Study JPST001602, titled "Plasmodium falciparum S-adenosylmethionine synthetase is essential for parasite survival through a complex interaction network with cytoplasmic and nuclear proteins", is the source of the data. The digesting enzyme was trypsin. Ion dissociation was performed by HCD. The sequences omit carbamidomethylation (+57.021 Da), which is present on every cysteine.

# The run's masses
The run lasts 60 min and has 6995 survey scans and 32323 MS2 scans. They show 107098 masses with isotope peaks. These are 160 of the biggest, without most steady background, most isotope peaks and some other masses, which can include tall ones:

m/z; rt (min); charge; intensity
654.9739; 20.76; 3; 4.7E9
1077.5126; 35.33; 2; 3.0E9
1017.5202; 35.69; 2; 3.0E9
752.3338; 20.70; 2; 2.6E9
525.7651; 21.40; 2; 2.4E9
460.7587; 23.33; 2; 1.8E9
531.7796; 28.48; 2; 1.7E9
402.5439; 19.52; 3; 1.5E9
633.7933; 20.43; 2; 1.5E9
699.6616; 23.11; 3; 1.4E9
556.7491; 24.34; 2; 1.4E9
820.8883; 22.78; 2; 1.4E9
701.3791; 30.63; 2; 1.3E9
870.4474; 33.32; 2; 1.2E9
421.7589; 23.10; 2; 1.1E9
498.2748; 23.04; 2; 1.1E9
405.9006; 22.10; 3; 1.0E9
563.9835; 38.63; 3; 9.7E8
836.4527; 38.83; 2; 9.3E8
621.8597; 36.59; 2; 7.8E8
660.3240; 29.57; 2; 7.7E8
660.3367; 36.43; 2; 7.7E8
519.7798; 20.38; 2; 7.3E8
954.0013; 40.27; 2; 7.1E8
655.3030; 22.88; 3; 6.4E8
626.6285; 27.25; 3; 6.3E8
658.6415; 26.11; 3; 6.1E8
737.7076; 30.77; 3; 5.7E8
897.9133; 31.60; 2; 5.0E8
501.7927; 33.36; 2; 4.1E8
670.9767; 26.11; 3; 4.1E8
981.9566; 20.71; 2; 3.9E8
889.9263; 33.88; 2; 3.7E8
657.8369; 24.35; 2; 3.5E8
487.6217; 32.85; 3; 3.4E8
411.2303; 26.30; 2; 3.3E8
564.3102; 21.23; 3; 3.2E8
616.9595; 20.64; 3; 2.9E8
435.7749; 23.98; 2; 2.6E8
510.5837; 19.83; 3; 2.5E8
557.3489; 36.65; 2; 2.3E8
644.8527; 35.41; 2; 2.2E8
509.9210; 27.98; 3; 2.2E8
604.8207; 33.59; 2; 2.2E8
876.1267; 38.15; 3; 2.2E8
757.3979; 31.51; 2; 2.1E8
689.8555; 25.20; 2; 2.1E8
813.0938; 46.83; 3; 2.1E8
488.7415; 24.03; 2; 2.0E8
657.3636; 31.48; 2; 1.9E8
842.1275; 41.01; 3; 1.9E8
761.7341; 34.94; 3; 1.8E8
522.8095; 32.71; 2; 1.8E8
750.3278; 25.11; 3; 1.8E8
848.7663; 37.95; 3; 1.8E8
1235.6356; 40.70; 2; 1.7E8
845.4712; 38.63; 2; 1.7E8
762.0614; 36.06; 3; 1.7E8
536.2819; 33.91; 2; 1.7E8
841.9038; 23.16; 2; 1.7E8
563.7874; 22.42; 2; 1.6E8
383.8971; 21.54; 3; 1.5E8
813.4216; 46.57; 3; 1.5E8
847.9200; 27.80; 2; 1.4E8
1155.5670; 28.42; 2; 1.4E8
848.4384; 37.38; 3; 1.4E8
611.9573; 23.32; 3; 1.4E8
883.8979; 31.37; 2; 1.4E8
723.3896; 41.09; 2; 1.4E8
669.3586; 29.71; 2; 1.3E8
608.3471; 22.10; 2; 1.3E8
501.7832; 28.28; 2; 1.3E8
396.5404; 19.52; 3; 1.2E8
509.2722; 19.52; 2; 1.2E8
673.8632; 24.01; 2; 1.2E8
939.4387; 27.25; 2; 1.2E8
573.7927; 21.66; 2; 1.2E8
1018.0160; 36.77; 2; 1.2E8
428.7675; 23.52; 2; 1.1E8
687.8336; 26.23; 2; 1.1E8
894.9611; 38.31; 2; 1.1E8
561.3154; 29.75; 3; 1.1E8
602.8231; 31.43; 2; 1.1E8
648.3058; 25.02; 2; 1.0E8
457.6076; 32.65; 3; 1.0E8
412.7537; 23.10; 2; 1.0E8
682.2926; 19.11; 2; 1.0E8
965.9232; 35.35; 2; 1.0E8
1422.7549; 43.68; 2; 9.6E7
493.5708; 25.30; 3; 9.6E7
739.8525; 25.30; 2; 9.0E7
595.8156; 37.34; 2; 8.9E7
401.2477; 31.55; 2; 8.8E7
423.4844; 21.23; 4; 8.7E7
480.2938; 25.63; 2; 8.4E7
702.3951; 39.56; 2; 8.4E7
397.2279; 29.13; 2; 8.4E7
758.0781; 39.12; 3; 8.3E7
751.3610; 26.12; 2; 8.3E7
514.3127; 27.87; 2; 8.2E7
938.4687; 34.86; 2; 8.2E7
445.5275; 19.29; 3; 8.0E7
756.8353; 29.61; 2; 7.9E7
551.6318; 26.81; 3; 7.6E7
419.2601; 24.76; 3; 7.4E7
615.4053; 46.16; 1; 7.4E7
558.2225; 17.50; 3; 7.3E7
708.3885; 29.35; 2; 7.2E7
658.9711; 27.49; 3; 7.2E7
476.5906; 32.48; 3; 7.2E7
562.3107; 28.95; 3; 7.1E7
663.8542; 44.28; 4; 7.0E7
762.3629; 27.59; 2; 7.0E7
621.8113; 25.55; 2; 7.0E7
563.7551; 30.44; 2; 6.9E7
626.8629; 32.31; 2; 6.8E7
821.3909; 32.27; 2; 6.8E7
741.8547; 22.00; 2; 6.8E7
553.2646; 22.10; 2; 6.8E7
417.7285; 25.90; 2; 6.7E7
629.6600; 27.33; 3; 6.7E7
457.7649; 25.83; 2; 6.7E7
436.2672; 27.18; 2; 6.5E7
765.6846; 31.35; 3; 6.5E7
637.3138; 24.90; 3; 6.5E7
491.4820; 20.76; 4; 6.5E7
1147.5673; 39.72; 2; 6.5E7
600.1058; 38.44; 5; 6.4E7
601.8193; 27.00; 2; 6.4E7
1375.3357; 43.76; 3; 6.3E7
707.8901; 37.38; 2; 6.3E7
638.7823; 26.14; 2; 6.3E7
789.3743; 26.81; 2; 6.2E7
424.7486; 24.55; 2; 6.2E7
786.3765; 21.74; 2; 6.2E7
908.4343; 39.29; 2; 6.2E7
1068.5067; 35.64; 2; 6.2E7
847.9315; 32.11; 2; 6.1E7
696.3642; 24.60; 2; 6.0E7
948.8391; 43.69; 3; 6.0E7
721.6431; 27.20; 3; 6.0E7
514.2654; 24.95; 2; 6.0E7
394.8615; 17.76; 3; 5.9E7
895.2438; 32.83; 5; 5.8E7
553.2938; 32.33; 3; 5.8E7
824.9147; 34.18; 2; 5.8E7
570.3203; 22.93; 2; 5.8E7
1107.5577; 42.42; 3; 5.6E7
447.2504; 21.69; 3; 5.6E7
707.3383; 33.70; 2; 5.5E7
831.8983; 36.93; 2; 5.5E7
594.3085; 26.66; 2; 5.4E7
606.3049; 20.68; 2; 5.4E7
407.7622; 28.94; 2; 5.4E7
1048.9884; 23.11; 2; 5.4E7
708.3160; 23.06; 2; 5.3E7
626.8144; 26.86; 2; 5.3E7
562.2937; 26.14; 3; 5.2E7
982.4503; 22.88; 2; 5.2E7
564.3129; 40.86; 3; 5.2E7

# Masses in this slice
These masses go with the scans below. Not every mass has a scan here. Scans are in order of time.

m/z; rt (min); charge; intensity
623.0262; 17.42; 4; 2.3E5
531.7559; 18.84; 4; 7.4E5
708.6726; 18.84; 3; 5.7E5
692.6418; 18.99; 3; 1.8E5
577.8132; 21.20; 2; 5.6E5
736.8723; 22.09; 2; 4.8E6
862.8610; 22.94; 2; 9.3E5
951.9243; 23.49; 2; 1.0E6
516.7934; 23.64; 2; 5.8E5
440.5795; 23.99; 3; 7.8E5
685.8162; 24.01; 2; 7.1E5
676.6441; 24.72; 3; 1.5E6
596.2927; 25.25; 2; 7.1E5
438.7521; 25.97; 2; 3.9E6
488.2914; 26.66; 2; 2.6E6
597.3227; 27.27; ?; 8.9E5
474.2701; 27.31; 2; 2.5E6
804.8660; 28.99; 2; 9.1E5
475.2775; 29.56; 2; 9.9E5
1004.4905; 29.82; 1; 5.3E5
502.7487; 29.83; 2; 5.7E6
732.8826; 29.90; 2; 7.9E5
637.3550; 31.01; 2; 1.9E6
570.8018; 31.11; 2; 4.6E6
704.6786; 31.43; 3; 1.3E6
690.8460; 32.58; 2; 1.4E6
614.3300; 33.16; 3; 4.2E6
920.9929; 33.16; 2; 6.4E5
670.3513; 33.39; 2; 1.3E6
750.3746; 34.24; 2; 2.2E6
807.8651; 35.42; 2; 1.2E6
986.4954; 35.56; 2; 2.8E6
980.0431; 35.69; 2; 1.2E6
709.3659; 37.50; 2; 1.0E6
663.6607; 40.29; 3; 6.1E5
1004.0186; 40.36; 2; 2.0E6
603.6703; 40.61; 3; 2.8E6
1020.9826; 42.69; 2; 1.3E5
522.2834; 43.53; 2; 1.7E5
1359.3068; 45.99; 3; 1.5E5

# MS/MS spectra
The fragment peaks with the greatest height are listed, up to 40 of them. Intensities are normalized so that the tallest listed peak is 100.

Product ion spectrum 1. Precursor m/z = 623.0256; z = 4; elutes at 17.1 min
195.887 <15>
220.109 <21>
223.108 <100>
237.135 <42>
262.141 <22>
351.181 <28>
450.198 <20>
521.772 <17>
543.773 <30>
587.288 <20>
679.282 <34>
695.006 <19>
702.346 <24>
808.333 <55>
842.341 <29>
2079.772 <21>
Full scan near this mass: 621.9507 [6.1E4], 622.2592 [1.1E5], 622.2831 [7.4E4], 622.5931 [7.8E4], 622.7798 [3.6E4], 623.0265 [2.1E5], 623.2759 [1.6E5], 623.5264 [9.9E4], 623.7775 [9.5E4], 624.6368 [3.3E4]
Fragment matches: 237.14 (b(2)+) | 262.14 (y(2)+) | 351.18 (b(3)+) | 450.20 (y(4)+) | 543.77 (b(10)++) | 587.29 (b(11)++) | 679.28 (y(6)+) | 842.34 (y(7)+)
Match: VHNNVHISANSNDGTSYNN[+0.9840]GMDK
Certainty: 80%
Close rivals: VHNNVHISANSNDGTSYN[+0.9840]NGMDK, 5%

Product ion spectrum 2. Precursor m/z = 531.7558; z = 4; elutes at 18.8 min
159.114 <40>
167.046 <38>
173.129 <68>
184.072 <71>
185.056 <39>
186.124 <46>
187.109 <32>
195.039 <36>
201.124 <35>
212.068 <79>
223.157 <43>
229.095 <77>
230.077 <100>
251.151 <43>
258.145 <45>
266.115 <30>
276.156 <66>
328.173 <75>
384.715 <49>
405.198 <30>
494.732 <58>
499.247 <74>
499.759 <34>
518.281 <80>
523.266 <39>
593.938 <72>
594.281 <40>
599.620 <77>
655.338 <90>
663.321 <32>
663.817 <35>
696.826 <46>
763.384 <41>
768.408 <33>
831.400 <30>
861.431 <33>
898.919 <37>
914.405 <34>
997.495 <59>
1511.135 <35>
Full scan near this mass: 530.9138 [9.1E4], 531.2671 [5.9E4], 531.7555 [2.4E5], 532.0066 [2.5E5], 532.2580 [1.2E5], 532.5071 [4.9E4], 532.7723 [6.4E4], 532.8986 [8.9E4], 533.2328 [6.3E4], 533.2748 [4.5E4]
Fragment matches: 212.07 (b(2)-NH3+) | 223.16 (int. LH-CO) | 229.10 (b(2)+) | 230.08 (int. DN) | 251.15 (int. LH) | 258.15 (y(2)-H2O+) | 276.16 (y(2)+) | 328.17 (y(5)++) | 384.72 (y(6)++) | 405.20 (y(3)+) | 499.25 (y(8)++) | 518.28 (y(4)+) | 523.27 (y(13)+++) | 599.62 (y(15)+++) | 655.34 (y(5)+) | 663.32 (y(11)++) | 663.82 (y(11)++ M+1) | 898.92 (y(15)++) | 914.41 (b(8)+) | 997.50 (y(8)+)
Match: NNVDNNKDNVNDLHIEEK
Certainty: 99%

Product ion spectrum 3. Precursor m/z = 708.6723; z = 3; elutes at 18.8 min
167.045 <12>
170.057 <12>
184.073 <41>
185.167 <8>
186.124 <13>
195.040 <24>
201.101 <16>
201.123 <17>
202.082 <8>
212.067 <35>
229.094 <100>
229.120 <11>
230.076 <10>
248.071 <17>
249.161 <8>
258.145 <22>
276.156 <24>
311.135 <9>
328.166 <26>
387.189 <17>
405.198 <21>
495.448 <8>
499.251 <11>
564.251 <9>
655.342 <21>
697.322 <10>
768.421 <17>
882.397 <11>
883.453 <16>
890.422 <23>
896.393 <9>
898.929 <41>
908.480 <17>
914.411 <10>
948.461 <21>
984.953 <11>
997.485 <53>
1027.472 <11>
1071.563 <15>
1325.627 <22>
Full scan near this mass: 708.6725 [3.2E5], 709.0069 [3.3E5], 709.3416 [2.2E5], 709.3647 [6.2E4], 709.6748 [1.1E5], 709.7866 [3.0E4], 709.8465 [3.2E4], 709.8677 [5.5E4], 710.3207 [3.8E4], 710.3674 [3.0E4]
Same neutral mass as scan 2, in a different charge state and at about the same time. Shared peaks include that scan's b(2)+, b(8)+, y(2)+, y(3)+, y(5)+, y(8)+, y(8)++ and y(15)++.
Fragment matches: 201.10 (a(2)+) | 201.12 (int. DL-CO) | 202.08 (int. DN-CO) | 212.07 (b(2)-NH3+) | 229.09 (b(2)+) | 229.12 (int. DL) | 230.08 (int. DN) | 258.15 (y(2)-H2O+) | 276.16 (y(2)+) | 311.14 (b(3)-NH3+) | 328.17 (b(3)+) | 387.19 (y(3)-H2O+) | 405.20 (y(3)+) | 499.25 (y(8)++) | 564.25 (b(10)++) | 655.34 (y(5)+) | 768.42 (y(6)+) | 883.45 (y(7)+) | 890.42 (y(15)-NH3++) | 896.39 (b(8)-H2O+) | 898.93 (y(15)++) | 914.41 (b(8)+) | 948.46 (y(16)++) | 997.49 (y(8)+) | 1325.63 (y(11)+)
Match: NNVDNNKDNVNDLHIEEK
Certainty: 99%

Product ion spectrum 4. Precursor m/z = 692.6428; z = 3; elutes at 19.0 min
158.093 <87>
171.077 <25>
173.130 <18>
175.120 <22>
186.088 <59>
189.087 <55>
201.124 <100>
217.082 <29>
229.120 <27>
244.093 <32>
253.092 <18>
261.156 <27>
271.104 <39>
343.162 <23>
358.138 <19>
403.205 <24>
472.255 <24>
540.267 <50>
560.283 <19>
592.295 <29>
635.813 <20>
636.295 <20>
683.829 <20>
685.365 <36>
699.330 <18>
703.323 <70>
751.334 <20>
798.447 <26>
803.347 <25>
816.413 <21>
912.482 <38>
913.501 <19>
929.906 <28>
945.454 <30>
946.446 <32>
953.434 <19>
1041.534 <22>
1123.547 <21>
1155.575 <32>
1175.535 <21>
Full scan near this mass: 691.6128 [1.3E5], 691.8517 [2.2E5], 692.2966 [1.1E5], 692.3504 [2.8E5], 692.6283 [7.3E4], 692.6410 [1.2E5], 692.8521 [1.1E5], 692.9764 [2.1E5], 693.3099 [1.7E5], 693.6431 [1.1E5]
Fragment matches: 158.09 (a(2)+) | 175.12 (y(1)+) | 186.09 (b(2)+) | 244.09 (int. AGD) | 358.14 (b(4)+) | 403.21 (y(3)+) | 540.27 (y(4)+) | 636.30 (y(10)-H2O++) | 703.32 (y(5)+) | 803.35 (y(13)++) | 816.41 (y(6)+) | 945.45 (y(7)+) | 1175.54 (y(9)+)
Match: NAGDLSNDNTEEIYHNNR
Certainty: 99%

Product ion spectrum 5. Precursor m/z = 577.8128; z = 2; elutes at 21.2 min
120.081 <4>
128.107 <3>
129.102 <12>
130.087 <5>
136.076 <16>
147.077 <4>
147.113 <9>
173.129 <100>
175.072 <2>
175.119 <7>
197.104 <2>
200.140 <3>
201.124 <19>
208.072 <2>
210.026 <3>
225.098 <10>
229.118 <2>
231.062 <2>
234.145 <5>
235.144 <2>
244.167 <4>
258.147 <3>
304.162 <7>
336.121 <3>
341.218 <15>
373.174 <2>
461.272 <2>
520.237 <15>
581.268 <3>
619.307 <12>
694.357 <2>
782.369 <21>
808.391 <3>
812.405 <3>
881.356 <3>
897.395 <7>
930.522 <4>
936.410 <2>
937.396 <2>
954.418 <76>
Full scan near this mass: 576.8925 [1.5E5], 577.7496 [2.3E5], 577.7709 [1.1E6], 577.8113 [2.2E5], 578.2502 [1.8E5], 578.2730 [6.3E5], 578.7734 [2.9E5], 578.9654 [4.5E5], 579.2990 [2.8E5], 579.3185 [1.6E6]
Fragment matches: 129.10 (y(1)-H2O+) | 130.09 (y(1)-NH3+) | 147.11 (y(1)+) | 197.10 (a(2)+) | 225.10 (b(2)+) | 234.15 (y(2)+) | 461.27 (y(4)+) | 581.27 (b(5)+) | 694.36 (b(6)+) | 808.39 (b(7)+) | 930.52 (y(8)+)
Match: SHENLINISK
Certainty: 90%

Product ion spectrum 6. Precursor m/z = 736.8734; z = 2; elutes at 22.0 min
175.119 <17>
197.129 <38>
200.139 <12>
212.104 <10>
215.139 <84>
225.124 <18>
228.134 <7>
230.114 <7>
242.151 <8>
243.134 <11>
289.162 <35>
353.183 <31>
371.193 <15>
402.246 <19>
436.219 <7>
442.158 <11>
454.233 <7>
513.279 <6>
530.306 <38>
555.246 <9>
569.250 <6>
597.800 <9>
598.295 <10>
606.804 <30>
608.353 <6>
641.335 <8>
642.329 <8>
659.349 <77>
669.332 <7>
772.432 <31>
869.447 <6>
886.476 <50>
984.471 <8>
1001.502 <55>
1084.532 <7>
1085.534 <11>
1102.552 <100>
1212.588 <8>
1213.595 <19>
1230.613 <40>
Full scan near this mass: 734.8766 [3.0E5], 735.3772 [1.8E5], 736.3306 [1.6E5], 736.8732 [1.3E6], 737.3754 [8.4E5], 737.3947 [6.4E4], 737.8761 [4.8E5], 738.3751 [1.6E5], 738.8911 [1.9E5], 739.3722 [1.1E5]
Fragment matches: 175.12 (y(1)+) | 200.14 (int. NI-CO) | 212.10 (int. QT-H2O) | 215.14 (a(2)+) | 225.12 (b(2)-H2O+) | 228.13 (int. NI) | 230.11 (int. QT) | 242.15 (int. IQ) | 243.13 (b(2)+) | 289.16 (y(2)+) | 353.18 (b(3)-H2O+) | 371.19 (b(3)+) | 402.25 (y(3)+) | 454.23 (b(4)-H2O+) | 513.28 (y(4)-NH3+) | 530.31 (y(4)+) | 606.80 (y(10)-H2O++) | 641.34 (y(5)-H2O+) | 659.35 (y(5)+) | 772.43 (y(6)+) | 869.45 (y(7)-NH3+) | 886.48 (y(7)+) | 984.47 (y(8)-NH3+) | 1001.50 (y(8)+) | 1084.53 (y(9)-H2O+) | 1085.53 (y(9)-NH3+) | 1102.55 (y(9)+) | 1212.59 (y(10)-H2O+) | 1230.61 (y(10)+)
Match: EIQTDNIEQINR
Certainty: 99%

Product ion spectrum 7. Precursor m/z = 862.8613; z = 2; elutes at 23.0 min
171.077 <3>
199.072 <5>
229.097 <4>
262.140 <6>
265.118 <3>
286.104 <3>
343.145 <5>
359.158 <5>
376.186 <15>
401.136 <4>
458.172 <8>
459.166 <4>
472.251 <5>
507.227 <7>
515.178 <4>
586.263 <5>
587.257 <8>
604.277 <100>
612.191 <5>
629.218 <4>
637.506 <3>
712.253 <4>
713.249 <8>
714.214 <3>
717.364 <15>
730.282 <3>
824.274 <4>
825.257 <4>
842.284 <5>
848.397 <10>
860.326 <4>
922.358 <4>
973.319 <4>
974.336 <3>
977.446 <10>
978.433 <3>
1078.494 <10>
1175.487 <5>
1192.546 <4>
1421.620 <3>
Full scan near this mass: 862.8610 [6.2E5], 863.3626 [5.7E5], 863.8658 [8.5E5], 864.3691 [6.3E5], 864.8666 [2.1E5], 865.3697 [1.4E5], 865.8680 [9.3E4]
Fragment matches: 199.07 (b(2)-H2O+) | 262.14 (y(2)+) | 286.10 (b(3)-H2O+) | 343.15 (int. PMN) | 359.16 (y(3)-NH3+) | 376.19 (y(3)+) | 401.14 (b(4)-H2O+) | 458.17 (int. PMND) | 507.23 (y(4)+) | 515.18 (b(5)-H2O+) | 586.26 (y(5)-H2O+) | 587.26 (y(5)-NH3+) | 604.28 (y(5)+) | 629.22 (b(6)-H2O+) | 717.36 (y(6)+) | 848.40 (y(7)+) | 977.45 (y(8)+) | 1078.49 (y(9)+) | 1192.55 (y(10)+) | 1421.62 (y(12)+)
Match: ESSDNNTEMLPMNDK
Certainty: 99%

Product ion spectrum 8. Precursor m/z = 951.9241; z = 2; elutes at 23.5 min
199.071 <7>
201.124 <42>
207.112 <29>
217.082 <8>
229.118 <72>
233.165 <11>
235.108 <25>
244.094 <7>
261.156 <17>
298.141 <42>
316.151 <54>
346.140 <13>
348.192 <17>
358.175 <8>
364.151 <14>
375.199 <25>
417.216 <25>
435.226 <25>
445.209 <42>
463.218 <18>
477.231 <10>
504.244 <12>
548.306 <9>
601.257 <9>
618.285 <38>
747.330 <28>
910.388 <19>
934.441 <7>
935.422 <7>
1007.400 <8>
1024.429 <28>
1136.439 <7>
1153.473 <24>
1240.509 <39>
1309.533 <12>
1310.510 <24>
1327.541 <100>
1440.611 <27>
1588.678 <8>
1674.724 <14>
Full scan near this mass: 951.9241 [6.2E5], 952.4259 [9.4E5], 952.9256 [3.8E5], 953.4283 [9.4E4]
Fragment matches: 199.07 (int. ES-H2O) | 201.12 (a(2)+) | 207.11 (int. SF-CO) | 217.08 (int. ES) | 229.12 (b(2)+) | 235.11 (int. SF) | 244.09 (int. EN) | 261.16 (y(2)+) | 298.14 (b(3)-H2O+) | 316.15 (b(3)+) | 346.14 (int. ESF-H2O) | 348.19 (int. SFI) | 358.18 (y(3)-NH3+) | 364.15 (int. ESF) | 375.20 (y(3)+) | 435.23 (a(4)+) | 445.21 (b(4)-H2O+) | 463.22 (b(4)+) | 477.23 (int. ESFI) | 504.24 (y(4)+) | 601.26 (y(5)-NH3+) | 618.29 (y(5)+) | 747.33 (y(6)+) | 910.39 (y(7)+) | 1007.40 (y(8)-NH3+) | 1024.43 (y(8)+) | 1136.44 (y(9)-NH3+) | 1153.47 (y(9)+) | 1240.51 (y(10)+) | 1309.53 (y(11)-H2O+) | 1310.51 (y(11)-NH3+) | 1327.54 (y(11)+) | 1440.61 (y(12)+) | 1674.72 (y(14)+)
Match: VESFISSENYENENNK
Certainty: 99%

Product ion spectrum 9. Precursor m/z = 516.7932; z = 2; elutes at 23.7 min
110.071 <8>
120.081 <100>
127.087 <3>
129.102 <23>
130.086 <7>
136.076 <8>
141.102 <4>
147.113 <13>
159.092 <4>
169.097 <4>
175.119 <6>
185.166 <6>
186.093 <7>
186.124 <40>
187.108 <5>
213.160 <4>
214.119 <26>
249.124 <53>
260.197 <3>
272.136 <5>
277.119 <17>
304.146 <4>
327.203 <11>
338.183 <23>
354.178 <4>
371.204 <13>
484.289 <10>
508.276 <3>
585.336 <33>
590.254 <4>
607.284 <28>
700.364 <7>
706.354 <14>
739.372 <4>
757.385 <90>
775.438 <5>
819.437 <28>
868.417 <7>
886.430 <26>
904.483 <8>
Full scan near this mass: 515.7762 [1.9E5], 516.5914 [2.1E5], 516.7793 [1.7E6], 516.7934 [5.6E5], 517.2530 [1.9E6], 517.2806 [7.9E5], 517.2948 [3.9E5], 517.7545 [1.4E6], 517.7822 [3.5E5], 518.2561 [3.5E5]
Fragment matches: 129.10 (y(1)-H2O+) | 130.09 (y(1)-NH3+) | 147.11 (y(1)+) | 260.20 (y(2)+) | 508.28 (precursor-NH3++) | 775.44 (y(6)+) | 904.48 (y(7)+)
Match: KEELCLLK
Certainty: 90%

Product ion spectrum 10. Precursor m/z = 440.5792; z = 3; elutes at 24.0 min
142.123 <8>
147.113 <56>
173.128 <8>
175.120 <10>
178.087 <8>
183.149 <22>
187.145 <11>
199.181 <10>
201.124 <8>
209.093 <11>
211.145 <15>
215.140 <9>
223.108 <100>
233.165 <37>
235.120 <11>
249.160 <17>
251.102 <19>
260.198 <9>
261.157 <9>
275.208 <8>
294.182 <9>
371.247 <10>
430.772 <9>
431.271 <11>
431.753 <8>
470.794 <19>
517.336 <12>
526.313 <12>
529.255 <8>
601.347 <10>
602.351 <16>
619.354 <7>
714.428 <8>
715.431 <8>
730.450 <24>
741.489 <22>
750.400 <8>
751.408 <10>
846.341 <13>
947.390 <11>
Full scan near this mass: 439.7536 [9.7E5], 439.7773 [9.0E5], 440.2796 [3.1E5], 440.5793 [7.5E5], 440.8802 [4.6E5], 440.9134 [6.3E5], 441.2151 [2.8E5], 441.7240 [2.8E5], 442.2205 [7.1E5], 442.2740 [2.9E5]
Fragment matches: 147.11 (y(1)+) | 183.15 (int. PI-CO) | 211.15 (int. PI) | 223.11 (a(2)+) | 251.10 (b(2)+) | 275.21 (y(2)+) | 470.79 (y(8)++) | 517.34 (y(4)+) | 526.31 (y(9)-H2O++) | 730.45 (y(6)+)
Match: SYEPINVELKK
Certainty: 99%

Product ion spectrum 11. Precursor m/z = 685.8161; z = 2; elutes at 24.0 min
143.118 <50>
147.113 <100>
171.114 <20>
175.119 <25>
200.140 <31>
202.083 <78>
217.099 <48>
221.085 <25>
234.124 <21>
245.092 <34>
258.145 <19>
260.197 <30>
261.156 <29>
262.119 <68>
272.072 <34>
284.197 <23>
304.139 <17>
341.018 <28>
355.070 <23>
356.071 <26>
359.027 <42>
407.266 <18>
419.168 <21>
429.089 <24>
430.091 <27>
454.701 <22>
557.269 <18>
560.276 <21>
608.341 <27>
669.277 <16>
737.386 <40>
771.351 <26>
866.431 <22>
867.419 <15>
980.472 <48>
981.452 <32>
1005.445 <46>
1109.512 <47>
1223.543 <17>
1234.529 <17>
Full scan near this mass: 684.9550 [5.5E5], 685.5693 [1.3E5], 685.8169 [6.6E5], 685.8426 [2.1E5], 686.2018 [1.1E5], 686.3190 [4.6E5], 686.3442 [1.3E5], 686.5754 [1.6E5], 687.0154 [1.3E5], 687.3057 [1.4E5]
Fragment matches: 147.11 (y(1)+) | 234.12 (a(2)+) | 245.09 (b(2)-NH3+) | 260.20 (y(2)+) | 262.12 (b(2)+) | 407.27 (y(3)+) | 608.34 (y(5)+) | 737.39 (y(6)+) | 866.43 (y(7)+) | 980.47 (y(8)+) | 1109.51 (y(9)+)
Match: FNENEENSFIK
Certainty: 99%

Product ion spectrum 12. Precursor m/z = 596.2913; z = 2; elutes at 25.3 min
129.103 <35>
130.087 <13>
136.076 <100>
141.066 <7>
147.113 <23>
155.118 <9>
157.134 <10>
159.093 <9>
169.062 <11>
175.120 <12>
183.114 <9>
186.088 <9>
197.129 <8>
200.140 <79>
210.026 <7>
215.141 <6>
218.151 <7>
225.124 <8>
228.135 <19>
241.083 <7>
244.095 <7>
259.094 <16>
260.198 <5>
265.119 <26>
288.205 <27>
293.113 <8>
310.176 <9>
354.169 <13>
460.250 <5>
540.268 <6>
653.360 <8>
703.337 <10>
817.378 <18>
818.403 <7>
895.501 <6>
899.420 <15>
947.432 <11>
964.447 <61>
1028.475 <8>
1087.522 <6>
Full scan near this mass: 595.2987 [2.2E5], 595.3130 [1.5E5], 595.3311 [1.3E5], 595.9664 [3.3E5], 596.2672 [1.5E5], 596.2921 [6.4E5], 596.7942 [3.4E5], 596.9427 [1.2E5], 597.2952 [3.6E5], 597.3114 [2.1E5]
Fragment matches: 175.12 (y(1)+) | 200.14 (a(2)+) | 228.14 (b(2)+) | 288.21 (y(2)+) | 460.25 (y(4)+) | 703.34 (y(6)+) | 817.38 (y(7)+) | 947.43 (y(8)-NH3+) | 964.45 (y(8)+)
Match: NIFNNEGDLR
Certainty: 99%

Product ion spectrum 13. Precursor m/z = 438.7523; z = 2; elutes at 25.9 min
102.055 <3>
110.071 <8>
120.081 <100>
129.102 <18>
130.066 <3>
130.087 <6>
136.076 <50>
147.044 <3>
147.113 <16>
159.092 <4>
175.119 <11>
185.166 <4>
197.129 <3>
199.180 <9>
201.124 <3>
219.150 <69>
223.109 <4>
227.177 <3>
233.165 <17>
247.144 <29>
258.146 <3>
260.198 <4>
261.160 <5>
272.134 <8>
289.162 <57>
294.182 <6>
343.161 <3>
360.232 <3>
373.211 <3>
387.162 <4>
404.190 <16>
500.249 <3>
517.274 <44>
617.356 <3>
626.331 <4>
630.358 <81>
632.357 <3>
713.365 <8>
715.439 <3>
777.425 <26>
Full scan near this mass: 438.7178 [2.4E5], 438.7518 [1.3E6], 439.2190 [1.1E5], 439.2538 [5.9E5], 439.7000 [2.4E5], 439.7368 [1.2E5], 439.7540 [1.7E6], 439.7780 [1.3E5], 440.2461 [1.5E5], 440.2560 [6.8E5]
Fragment matches: 120.08 (F immonium) | 175.12 (y(1)+) | 199.18 (int. II-CO) | 219.15 (a(2)+) | 227.18 (int. II) | 233.17 (int. FI-CO) | 247.14 (b(2)+) | 261.16 (int. FI) | 272.13 (y(2)-NH3+) | 289.16 (y(2)+) | 343.16 (int. IDN) | 360.23 (b(3)+) | 387.16 (y(3)-NH3+) | 404.19 (y(3)+) | 500.25 (y(4)-NH3+) | 517.27 (y(4)+) | 630.36 (y(5)+) | 777.43 (y(6)+)
Match: VFIIDNR
Certainty: 99%

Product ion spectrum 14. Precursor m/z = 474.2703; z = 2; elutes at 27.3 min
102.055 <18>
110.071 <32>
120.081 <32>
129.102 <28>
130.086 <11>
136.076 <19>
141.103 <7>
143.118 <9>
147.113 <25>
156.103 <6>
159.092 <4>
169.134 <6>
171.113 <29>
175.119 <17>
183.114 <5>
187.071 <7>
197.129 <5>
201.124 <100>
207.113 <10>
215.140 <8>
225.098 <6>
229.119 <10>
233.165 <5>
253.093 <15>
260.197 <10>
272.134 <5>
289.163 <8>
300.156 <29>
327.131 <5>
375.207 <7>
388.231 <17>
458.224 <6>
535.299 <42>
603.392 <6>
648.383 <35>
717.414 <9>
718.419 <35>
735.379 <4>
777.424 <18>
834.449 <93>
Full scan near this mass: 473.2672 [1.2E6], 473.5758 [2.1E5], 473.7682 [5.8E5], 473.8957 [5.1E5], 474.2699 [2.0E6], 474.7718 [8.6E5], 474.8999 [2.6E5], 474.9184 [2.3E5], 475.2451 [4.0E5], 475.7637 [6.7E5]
Fragment matches: 102.06 (E immonium) | 120.08 (F immonium) | 143.12 (a(2)+) | 171.11 (b(2)+) | 175.12 (y(1)+) | 187.07 (int. GE) | 272.13 (y(2)-NH3+) | 289.16 (y(2)+) | 300.16 (b(3)+) | 388.23 (y(3)+) | 535.30 (y(4)+) | 648.38 (y(5)+) | 777.42 (y(6)+) | 834.45 (y(7)+)
Match: IGELFVNR
Certainty: 99%

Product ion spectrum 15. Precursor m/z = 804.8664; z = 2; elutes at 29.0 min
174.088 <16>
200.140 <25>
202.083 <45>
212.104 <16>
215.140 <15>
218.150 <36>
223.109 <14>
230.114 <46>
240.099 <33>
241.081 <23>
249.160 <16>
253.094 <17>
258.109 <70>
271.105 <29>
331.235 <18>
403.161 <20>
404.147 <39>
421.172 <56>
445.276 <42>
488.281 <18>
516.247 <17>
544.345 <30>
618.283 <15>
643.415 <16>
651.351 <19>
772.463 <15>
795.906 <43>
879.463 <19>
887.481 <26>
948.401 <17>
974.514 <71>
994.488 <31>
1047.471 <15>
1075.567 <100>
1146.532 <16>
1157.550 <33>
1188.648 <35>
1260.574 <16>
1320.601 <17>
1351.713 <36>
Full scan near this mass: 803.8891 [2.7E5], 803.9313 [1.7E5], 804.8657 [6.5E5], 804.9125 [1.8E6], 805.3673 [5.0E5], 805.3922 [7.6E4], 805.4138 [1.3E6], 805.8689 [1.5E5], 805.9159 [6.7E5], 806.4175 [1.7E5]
Fragment matches: 174.09 (a(2)+) | 202.08 (b(2)+) | 271.11 (b(3)-H2O+) | 488.28 (y(4)+) | 651.35 (y(5)+) | 879.46 (y(7)+) | 994.49 (y(8)+) | 1157.55 (y(9)+) | 1320.60 (y(10)+)
Match: NSSYYDDLYNNLK
Certainty: 99%
Apparently also in the isolation window: QEYLTSDEVVNIAK, charge 2, m/z 804.91; its peaks: 218.15 (y(2)+) | 258.11 (b(2)+) | 331.24 (y(3)+) | 421.17 (b(3)+) | 445.28 (y(4)+) | 544.35 (y(5)+) | 643.42 (y(6)+) | 772.46 (y(7)+) | 887.48 (y(8)+) | 974.51 (y(9)+) | 1075.57 (y(10)+) | 1188.65 (y(11)+) | 1351.71 (y(12)+)

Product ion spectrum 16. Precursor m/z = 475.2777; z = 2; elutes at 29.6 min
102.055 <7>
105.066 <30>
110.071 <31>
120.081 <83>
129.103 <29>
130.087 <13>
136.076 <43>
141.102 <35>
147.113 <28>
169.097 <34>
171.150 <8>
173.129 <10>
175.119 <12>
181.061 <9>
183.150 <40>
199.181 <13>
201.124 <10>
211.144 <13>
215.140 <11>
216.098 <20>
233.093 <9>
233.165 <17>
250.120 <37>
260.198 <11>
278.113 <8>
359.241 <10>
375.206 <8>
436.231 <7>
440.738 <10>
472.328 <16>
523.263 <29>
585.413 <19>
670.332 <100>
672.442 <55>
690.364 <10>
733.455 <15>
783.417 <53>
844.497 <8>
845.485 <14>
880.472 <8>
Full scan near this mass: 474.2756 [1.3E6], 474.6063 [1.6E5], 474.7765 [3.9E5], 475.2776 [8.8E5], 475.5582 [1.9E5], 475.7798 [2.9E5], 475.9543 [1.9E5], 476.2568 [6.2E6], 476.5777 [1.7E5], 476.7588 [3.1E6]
Fragment matches: 136.08 (Y immonium) | 175.12 (y(1)+) | 250.12 (a(2)+) | 278.11 (b(2)+) | 359.24 (y(3)+) | 472.33 (y(4)+) | 585.41 (y(5)+) | 672.44 (y(6)+)
Match: NYSLLLAR
Certainty: 99%
Apparently also in the isolation window: APIFSFNR, charge 2, m/z 476.26; its peaks: 169.10 (b(2)+) | 436.23 (y(3)+) | 523.26 (y(4)+) | 670.33 (y(5)+) | 783.42 (y(6)+) | 880.47 (y(7)+)

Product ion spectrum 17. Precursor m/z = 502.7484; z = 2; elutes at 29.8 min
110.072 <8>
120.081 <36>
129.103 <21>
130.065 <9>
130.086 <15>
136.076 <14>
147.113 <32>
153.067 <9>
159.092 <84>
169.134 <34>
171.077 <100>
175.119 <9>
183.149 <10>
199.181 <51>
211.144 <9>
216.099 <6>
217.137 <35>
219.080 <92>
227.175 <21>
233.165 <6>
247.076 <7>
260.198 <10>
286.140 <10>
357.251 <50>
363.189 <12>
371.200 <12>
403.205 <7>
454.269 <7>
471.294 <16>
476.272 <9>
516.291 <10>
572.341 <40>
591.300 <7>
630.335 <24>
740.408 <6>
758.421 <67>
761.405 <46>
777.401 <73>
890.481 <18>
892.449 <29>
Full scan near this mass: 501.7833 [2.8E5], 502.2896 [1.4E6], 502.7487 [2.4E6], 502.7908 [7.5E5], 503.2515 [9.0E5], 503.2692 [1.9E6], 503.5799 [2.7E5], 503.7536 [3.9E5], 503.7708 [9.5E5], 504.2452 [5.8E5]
Fragment matches: 129.10 (y(1)-H2O+) | 130.09 (y(1)-NH3+) | 147.11 (y(1)+) | 159.09 (W immonium) | 183.15 (int. PL-CO) | 211.14 (int. PL) | 216.10 (int. TN) | 219.08 (a(2)+) | 247.08 (b(2)+) | 260.20 (y(2)+) | 357.25 (y(3)+) | 371.20 (y(6)-NH3++) | 454.27 (y(4)-NH3+) | 471.29 (y(4)+) | 572.34 (y(5)+) | 740.41 (y(6)-H2O+) | 758.42 (y(6)+)
Match: DMWTNPLK
Certainty: 99%
Apparently also in the isolation window: IMGLDITDK, charge 2, m/z 503.27; its peaks: 363.19 (y(3)+) | 476.27 (y(4)+) | 591.30 (y(5)+) | 761.41 (y(7)+) | 892.45 (y(8)+)

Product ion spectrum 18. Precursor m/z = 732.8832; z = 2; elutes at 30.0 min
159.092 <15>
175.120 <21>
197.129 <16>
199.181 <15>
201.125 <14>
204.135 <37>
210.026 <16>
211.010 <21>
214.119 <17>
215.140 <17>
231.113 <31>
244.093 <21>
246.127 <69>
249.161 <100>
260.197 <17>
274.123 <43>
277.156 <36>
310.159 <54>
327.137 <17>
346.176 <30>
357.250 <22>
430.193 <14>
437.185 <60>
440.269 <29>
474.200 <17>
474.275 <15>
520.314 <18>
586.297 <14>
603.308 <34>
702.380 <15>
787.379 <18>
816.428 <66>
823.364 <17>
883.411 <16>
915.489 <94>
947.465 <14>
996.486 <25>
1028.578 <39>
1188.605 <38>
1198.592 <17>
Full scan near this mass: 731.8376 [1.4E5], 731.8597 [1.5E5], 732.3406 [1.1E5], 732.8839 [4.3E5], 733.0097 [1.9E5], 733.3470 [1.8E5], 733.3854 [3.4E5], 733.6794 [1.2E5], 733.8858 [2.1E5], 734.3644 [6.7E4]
Fragment matches: 214.12 (int. VN) | 244.09 (int. EN) | 246.13 (int. LC-CO) | 249.16 (a(2)+) | 274.12 (int. LC) | 277.16 (b(2)+) | 437.19 (b(3)+) | 474.28 (y(4)+) | 586.30 (y(10)-NH3++) | 603.31 (y(5)+) | 702.38 (y(6)+) | 816.43 (y(7)+) | 915.49 (y(8)+) | 1028.58 (y(9)+) | 1188.61 (y(10)+)
Match: YLCIVNVENNVK
Certainty: 99%

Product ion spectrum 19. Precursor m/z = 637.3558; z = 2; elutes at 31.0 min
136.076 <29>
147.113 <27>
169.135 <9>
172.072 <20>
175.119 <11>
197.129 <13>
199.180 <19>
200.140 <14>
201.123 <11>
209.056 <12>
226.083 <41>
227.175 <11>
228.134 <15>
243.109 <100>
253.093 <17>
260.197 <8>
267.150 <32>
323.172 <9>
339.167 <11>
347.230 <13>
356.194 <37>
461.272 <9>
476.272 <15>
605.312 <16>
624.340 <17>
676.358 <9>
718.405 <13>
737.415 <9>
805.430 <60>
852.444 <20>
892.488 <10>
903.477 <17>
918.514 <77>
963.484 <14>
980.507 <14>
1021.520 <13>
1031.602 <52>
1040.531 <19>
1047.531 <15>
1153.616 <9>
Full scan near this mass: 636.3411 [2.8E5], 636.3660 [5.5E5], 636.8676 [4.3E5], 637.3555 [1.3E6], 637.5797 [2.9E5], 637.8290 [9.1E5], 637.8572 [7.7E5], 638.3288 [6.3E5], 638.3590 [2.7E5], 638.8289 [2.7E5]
Fragment matches: 147.11 (y(1)+) | 199.18 (int. IL-CO) | 201.12 (int. LS) | 226.08 (b(2)-NH3+) | 227.18 (int. IL) | 243.11 (b(2)+) | 260.20 (y(2)+) | 339.17 (b(3)-NH3+) | 347.23 (y(3)+) | 356.19 (b(3)+) | 476.27 (y(4)+) | 605.31 (y(5)+) | 718.41 (y(6)+) | 805.43 (y(7)+) | 918.51 (y(8)+) | 1031.60 (y(9)+)
Match: NQILSLEESIK
Certainty: 99%

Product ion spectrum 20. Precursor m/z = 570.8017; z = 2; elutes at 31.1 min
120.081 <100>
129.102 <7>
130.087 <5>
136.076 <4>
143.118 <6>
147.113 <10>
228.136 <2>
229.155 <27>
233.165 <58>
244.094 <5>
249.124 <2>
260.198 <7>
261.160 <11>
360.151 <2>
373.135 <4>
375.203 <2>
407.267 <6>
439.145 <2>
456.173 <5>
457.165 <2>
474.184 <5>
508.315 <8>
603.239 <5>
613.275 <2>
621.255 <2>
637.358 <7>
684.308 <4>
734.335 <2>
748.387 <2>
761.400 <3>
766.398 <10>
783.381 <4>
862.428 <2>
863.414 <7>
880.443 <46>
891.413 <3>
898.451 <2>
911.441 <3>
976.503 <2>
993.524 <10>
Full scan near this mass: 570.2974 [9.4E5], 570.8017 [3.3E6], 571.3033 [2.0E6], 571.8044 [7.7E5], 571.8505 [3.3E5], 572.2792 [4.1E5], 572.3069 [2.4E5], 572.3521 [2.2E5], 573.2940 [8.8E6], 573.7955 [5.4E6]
Fragment matches: 120.08 (F immonium) | 129.10 (y(1)-H2O+) | 130.09 (y(1)-NH3+) | 147.11 (y(1)+) | 228.14 (int. LN) | 233.17 (a(2)+) | 244.09 (int. NE) | 249.12 (int. TF) | 260.20 (y(2)+) | 261.16 (b(2)+) | 373.14 (int. NEE) | 375.20 (b(3)+) | 407.27 (y(3)+) | 474.18 (int. NEET) | 508.32 (y(4)+) | 637.36 (y(5)+) | 734.34 (b(6)+) | 748.39 (y(6)-H2O+) | 766.40 (y(6)+) | 862.43 (y(7)-H2O+) | 863.41 (y(7)-NH3+) | 880.44 (y(7)+) | 976.50 (y(8)-NH3+) | 993.52 (y(8)+)
Match: FLNEETFLK
Certainty: 99%

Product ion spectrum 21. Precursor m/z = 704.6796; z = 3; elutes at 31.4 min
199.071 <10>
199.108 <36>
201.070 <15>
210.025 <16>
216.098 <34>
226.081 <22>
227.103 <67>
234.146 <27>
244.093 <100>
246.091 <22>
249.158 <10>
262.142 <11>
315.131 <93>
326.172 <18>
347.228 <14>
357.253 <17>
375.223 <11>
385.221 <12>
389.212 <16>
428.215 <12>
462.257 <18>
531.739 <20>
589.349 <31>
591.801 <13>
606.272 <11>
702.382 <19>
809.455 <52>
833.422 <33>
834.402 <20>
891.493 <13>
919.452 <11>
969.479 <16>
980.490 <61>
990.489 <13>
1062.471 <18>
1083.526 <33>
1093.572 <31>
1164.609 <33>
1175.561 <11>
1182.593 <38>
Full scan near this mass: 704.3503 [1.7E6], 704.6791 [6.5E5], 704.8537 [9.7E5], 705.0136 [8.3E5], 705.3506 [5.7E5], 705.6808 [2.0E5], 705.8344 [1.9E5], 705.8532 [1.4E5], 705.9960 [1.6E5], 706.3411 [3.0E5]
Fragment matches: 246.09 (b(2)+) | 389.21 (y(3)+) | 891.49 (y(7)+) | 990.49 (y(16)++)
Match: MNEQMETLDKFEIINQK isolated at M+1
Certainty: 70%
Close rivals: none of these, 30%

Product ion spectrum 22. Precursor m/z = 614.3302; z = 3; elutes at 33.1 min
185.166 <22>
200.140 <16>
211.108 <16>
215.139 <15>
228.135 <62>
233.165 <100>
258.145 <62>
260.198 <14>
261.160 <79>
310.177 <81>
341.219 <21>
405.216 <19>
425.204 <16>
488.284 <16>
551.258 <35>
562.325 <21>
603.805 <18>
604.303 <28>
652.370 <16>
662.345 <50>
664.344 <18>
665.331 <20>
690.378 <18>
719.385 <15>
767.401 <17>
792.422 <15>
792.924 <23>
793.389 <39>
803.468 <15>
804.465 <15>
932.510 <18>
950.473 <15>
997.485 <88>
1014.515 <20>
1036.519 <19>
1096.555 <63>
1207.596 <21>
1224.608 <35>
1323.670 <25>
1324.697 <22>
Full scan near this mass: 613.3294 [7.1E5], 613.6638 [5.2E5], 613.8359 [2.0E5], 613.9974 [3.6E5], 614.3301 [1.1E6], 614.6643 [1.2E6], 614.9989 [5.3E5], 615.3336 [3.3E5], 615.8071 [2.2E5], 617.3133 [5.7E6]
Fragment matches: 200.14 (int. VQ-CO) | 228.14 (int. VQ) | 233.17 (int. IF-CO) | 258.15 (b(3)+) | 261.16 (int. IF) | 310.18 (y(2)+) | 341.22 (int. IVQ) | 405.22 (b(4)+) | 425.20 (y(3)+) | 488.28 (int. FIVQ) | 603.81 (y(10)-H2O++) | 604.30 (y(10)-NH3++) | 652.37 (y(5)+) | 662.35 (y(11)++) | 767.40 (y(6)+) | 792.42 (y(13)++) | 792.92 (y(13)++ M+1) | 997.49 (y(8)+) | 1096.56 (y(9)+) | 1207.60 (y(10)-NH3+) | 1224.61 (y(10)+)
Match: SGIFIVQVTEDKVDYK
Certainty: 99%

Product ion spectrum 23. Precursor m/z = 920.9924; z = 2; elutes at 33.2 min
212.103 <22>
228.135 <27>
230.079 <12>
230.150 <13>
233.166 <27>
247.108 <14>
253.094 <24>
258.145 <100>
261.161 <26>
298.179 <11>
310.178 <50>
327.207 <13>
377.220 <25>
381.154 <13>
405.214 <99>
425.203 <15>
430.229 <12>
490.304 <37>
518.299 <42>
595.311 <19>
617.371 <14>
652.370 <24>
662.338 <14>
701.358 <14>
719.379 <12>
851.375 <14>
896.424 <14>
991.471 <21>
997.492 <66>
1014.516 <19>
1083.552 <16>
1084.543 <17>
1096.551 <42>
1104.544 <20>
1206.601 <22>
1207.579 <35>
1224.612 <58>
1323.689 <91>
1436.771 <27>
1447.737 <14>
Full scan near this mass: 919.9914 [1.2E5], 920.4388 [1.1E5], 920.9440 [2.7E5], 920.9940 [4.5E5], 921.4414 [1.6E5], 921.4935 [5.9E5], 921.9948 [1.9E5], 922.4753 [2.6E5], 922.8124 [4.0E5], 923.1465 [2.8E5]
The same neutral mass as scan 22, at another charge and at about the same time. Recurring here: scan 22's b(4)+, y(2)+, y(3)+, y(5)+, y(8)+, y(9)+, y(10)+ and y(11)++.
Fragment matches: 228.14 (int. VQ) | 230.15 (a(3)+) | 233.17 (int. IF-CO) | 258.15 (b(3)+) | 261.16 (int. IF) | 310.18 (y(2)+) | 377.22 (a(4)+) | 405.21 (b(4)+) | 425.20 (y(3)+) | 490.30 (a(5)+) | 518.30 (b(5)+) | 617.37 (b(6)+) | 652.37 (y(5)+) | 662.34 (y(11)++) | 896.42 (y(7)+) | 997.49 (y(8)+) | 1096.55 (y(9)+) | 1206.60 (y(10)-H2O+) | 1207.58 (y(10)-NH3+) | 1224.61 (y(10)+) | 1323.69 (y(11)+) | 1436.77 (y(12)+)
Match: SGIFIVQVTEDKVDYK
Certainty: 99%

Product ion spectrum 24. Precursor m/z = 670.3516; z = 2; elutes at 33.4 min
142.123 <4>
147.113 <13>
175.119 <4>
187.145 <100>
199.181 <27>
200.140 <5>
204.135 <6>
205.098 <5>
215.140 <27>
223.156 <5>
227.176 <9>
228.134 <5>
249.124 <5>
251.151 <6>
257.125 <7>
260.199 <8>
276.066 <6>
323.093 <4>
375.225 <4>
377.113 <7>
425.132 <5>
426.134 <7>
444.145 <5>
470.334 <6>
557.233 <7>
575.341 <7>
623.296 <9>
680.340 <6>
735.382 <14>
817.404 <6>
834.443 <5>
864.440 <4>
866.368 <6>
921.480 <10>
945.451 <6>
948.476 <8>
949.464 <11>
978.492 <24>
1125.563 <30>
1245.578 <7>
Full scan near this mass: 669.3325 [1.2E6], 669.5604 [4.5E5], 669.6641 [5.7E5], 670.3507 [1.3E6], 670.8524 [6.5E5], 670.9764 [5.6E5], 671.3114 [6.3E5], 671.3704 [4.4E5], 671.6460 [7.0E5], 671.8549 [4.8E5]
Fragment matches: 147.11 (y(1)+) | 187.15 (a(2)+) | 205.10 (int. FG) | 215.14 (b(2)+) | 260.20 (y(2)+) | 375.23 (y(3)+) | 575.34 (y(5)+) | 735.38 (y(6)+) | 817.40 (y(7)-NH3+) | 834.44 (y(7)+) | 921.48 (y(8)+) | 978.49 (y(9)+) | 1125.56 (y(10)+)
Match: TIFGSVCSIDLK
Certainty: 99%

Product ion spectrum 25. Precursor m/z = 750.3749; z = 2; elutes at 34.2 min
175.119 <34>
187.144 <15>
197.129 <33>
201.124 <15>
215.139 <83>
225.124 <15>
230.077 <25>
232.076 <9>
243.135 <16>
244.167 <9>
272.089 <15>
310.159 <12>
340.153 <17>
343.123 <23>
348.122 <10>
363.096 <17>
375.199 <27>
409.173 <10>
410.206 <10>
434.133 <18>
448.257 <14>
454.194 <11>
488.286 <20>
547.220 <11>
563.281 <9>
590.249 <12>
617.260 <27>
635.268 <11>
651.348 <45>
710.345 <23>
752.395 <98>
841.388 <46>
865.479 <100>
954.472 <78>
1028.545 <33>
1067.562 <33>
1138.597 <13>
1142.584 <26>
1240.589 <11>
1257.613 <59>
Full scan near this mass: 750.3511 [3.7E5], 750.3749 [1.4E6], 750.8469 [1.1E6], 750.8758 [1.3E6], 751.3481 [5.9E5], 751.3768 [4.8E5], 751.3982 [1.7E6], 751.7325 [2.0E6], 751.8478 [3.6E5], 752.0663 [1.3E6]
Fragment matches: 175.12 (y(1)+) | 215.14 (a(2)+) | 225.12 (b(2)-H2O+) | 230.08 (int. DN) | 243.14 (b(2)+) | 340.15 (b(3)-H2O+) | 375.20 (y(3)+) | 454.19 (b(4)-H2O+) | 488.29 (y(4)+) | 563.28 (y(9)-NH3++) | 617.26 (b(5)-H2O+) | 635.27 (b(5)+) | 651.35 (y(5)+) | 752.40 (y(6)+) | 865.48 (y(7)+) | 1028.55 (y(8)+) | 1142.58 (y(9)+) | 1240.59 (y(10)-NH3+) | 1257.61 (y(10)+)
Match: EIDNYLTYIAER
Certainty: 99%
Apparently also in the isolation window: SDCAIIMFDVSSR, charge 2, m/z 750.85; its peaks: 363.10 (b(3)+) | 434.13 (b(4)+) | 547.22 (b(5)+) | 710.35 (y(6)+) | 841.39 (y(7)+) | 954.47 (y(8)+) | 1067.56 (y(9)+) | 1138.60 (y(10)+)

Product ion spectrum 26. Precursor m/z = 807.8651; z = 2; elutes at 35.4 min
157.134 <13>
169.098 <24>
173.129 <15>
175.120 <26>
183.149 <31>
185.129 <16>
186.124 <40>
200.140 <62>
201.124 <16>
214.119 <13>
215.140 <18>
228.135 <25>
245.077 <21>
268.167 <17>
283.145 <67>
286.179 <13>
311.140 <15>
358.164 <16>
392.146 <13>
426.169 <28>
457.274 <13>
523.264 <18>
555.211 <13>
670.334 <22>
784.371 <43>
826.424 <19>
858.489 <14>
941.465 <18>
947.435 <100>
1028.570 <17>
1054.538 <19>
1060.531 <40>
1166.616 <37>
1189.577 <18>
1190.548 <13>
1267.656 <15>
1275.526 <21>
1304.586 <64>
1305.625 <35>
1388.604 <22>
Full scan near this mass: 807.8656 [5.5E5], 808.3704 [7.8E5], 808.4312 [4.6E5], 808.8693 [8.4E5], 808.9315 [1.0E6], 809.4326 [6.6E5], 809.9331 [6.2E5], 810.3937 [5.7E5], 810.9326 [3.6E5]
Fragment matches: 175.12 (y(1)+) | 245.08 (int. DE) | 283.15 (a(2)+) | 311.14 (b(2)+) | 358.16 (int. DEL) | 392.15 (int. FDE) | 426.17 (b(3)+) | 523.26 (y(4)+) | 555.21 (b(4)+) | 670.33 (y(5)+) | 784.37 (y(6)+) | 947.44 (y(7)+) | 1060.53 (y(8)+) | 1189.58 (y(9)+) | 1304.59 (y(10)+)
Match: YFDELYNFANYR
Certainty: 99%

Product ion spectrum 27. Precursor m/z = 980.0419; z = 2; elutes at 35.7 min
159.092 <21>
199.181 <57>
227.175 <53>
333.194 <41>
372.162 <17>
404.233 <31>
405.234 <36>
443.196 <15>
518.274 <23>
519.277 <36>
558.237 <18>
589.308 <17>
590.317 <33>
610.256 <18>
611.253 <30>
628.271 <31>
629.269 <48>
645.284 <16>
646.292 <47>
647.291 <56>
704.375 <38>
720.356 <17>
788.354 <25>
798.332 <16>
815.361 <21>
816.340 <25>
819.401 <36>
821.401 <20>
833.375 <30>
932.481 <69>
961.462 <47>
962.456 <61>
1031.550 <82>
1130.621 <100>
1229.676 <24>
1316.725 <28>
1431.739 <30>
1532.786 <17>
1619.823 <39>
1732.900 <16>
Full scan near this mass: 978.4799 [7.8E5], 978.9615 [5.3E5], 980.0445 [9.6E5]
Fragment matches: 199.18 (a(2)+) | 227.18 (b(2)+) | 590.32 (y(5)+) | 704.38 (y(6)+) | 819.40 (y(7)+) | 932.48 (y(8)+) | 1031.55 (y(9)+) | 1130.62 (y(10)+) | 1229.68 (y(11)+) | 1316.73 (y(12)+) | 1431.74 (y(13)+) | 1532.79 (y(14)+) | 1619.82 (y(15)+) | 1732.90 (y(16)+)
Match: LILSTDSVVVIDNTSLNR
Certainty: 99%

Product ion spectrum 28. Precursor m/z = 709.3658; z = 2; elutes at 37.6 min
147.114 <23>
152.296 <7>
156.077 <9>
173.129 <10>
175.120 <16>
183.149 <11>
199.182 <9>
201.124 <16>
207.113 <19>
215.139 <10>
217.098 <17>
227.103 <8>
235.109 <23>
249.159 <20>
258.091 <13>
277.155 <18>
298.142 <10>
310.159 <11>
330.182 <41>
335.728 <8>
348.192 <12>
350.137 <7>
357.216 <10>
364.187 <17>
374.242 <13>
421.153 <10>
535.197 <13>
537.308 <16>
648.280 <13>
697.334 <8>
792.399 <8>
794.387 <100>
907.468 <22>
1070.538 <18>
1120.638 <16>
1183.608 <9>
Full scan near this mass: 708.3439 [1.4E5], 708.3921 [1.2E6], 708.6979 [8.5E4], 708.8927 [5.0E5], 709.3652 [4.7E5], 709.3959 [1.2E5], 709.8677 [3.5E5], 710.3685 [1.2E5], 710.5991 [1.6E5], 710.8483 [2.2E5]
Fragment matches: 147.11 (y(1)+) | 173.13 (int. SL-CO) | 201.12 (int. SL) | 207.11 (a(2)+) | 217.10 (b(2)-H2O+) | 235.11 (b(2)+) | 249.16 (int. LY-CO) | 258.09 (int. PC) | 277.16 (int. LY) | 330.18 (b(3)-H2O+) | 348.19 (b(3)+) | 357.22 (y(3)-NH3+) | 364.19 (int. SLY) | 374.24 (y(3)+) | 421.15 (int. PCY) | 535.20 (int. PCYN) | 537.31 (y(4)+) | 648.28 (int. PCYNL) | 697.33 (y(5)+) | 794.39 (y(6)+) | 907.47 (y(7)+) | 1070.54 (y(8)+) | 1183.61 (y(9)+)
Match: FSLYLPCYNLK
Certainty: 99%

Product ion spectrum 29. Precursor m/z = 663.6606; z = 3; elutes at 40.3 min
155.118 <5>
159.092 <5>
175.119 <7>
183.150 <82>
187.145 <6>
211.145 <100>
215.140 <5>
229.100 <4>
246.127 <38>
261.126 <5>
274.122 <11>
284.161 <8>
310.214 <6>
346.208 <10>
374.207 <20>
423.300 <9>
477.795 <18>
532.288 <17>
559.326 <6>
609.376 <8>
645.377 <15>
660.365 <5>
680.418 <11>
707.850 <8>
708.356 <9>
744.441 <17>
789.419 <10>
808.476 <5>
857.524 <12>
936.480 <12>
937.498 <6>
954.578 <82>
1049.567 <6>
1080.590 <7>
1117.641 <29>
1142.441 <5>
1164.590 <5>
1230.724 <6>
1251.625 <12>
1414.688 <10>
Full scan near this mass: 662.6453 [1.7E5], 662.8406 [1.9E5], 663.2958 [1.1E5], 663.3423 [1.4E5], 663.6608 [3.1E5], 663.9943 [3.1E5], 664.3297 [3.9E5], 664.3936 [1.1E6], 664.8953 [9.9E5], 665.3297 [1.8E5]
Fragment matches: 175.12 (y(1)+) | 246.13 (a(2)+) | 274.12 (b(2)+) | 660.37 (y(5)+) | 707.85 (y(11)++) | 708.36 (y(11)++ M+1) | 789.42 (y(6)+) | 936.48 (y(7)+) | 1049.57 (y(8)+) | 1164.59 (y(9)+) | 1251.63 (y(10)+) | 1414.69 (y(11)+)
Match: CLSTIYSDLFEELKDR
Certainty: 99%
Apparently also in the isolation window: PLYPIVLWAQK, charge 2, m/z 664.39; its peaks: 211.15 (b(2)+) | 346.21 (y(3)+) | 374.21 (b(3)+) | 532.29 (y(4)+) | 645.38 (y(5)+) | 744.44 (y(6)+) | 857.52 (y(7)+) | 954.58 (y(8)+) | 1117.64 (y(9)+) | 1230.72 (y(10)+)

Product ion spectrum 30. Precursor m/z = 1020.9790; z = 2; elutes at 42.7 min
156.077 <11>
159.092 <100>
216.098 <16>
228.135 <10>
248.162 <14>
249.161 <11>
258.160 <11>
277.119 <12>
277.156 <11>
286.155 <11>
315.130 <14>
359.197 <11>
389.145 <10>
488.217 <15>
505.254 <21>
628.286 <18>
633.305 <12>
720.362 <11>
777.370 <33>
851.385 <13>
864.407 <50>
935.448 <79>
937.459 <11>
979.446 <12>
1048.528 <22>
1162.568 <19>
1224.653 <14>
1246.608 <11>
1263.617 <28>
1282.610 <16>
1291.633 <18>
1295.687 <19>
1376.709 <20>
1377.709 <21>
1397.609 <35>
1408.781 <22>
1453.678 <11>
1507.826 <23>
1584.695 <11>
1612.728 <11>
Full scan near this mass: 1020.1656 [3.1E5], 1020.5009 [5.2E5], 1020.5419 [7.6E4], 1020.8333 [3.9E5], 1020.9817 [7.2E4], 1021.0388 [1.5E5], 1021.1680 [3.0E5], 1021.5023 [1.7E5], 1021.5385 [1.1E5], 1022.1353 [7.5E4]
Fragment matches: 156.08 (y(1)+) | 216.10 (a(3)+) | 315.13 (b(4)+) | 1282.61 (y(11)+) | 1612.73 (y(14)+)
Match: EGGAICGISSLDSFFLTEH isolated at M+1
Certainty: 60%
Close rivals: none of these, 40%

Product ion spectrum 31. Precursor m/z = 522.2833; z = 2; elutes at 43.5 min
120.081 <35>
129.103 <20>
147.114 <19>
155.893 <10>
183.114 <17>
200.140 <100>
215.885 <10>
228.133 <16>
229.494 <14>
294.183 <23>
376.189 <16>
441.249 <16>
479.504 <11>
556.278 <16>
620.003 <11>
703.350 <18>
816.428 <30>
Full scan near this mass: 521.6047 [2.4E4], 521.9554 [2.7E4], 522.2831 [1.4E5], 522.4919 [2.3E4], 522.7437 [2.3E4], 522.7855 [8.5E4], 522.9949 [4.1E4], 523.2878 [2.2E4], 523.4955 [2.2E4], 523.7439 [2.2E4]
Fragment matches: 120.08 (F immonium) | 129.10 (y(1)-H2O+) | 147.11 (y(1)+) | 200.14 (a(2)+) | 228.13 (b(2)+) | 294.18 (y(2)+) | 376.19 (int. LFD) | 441.25 (y(3)+) | 556.28 (y(4)+) | 703.35 (y(5)+) | 816.43 (y(6)+)
Match: NILFDFFK
Certainty: 99%

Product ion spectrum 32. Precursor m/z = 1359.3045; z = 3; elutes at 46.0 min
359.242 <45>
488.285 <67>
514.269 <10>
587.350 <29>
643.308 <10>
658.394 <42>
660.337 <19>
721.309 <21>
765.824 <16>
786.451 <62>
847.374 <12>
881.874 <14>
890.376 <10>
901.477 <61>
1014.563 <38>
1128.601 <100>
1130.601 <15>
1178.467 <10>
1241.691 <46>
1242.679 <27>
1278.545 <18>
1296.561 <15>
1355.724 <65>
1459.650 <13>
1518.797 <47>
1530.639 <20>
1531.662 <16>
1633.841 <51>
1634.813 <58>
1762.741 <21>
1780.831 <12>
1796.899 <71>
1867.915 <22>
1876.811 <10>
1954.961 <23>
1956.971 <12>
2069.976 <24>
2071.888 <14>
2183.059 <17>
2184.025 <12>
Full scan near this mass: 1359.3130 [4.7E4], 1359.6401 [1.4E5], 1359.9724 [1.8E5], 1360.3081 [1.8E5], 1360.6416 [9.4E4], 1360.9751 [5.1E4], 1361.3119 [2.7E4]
Fragment matches: 359.24 (y(3)+) | 488.29 (y(4)+) | 587.35 (y(5)+) | 643.31 (b(6)-NH3+) | 658.39 (y(6)+) | 660.34 (b(6)+) | 786.45 (y(7)+) | 890.38 (b(8)-NH3+) | 901.48 (y(8)+) | 1014.56 (y(9)+) | 1128.60 (y(10)+) | 1178.47 (b(12)-NH3+) | 1241.69 (y(11)+) | 1278.55 (b(13)-H2O+) | 1296.56 (b(13)+) | 1355.72 (y(12)+) | 1518.80 (y(13)+) | 1530.64 (b(15)+) | 1633.84 (y(14)+) | 1762.74 (b(17)-H2O+) | 1796.90 (y(15)+) | 1867.92 (y(16)+) | 1876.81 (b(18)-NH3+) | 1954.96 (y(17)+) | 2069.98 (y(18)+) | 2183.06 (y(19)+)
Match: VEGNLFSCGSGSTYAYSILDSAYDYNLNLDQAVELAR
Certainty: 99%

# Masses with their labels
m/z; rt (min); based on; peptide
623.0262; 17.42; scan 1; VHNNVHISANSNDGTSYNN[+0.9840]GMDK (uncertain)
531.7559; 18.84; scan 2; NNVDNNKDNVNDLHIEEK
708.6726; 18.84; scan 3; NNVDNNKDNVNDLHIEEK
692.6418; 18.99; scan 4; NAGDLSNDNTEEIYHNNR
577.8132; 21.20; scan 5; SHENLINISK
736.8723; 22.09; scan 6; EIQTDNIEQINR
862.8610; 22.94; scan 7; ESSDNNTEMLPMNDK
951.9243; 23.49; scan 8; VESFISSENYENENNK
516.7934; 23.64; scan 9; KEELCLLK
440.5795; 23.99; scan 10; SYEPINVELKK
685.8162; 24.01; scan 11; FNENEENSFIK
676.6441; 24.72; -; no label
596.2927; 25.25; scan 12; NIFNNEGDLR
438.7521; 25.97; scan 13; VFIIDNR
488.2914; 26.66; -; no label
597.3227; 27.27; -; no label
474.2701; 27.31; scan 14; IGELFVNR
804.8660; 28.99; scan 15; NSSYYDDLYNNLK
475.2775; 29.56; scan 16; NYSLLLAR
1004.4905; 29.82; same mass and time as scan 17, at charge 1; DMWTNPLK
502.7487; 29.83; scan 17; DMWTNPLK
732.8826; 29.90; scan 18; YLCIVNVENNVK
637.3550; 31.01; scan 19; NQILSLEESIK
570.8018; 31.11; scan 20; FLNEETFLK
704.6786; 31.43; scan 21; MNEQMETLDKFEIINQK isolated at M+1 (uncertain)
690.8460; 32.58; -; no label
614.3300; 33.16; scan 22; SGIFIVQVTEDKVDYK
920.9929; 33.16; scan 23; SGIFIVQVTEDKVDYK
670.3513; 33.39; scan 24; TIFGSVCSIDLK
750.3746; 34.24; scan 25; EIDNYLTYIAER
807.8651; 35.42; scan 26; YFDELYNFANYR
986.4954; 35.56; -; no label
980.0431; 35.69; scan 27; LILSTDSVVVIDNTSLNR
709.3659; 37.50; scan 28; FSLYLPCYNLK
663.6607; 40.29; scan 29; CLSTIYSDLFEELKDR
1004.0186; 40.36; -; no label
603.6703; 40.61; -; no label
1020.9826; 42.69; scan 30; EGGAICGISSLDSFFLTEH isolated at M+1 (uncertain)
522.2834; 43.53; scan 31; NILFDFFK
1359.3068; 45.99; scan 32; VEGNLFSCGSGSTYAYSILDSAYDYNLNLDQAVELAR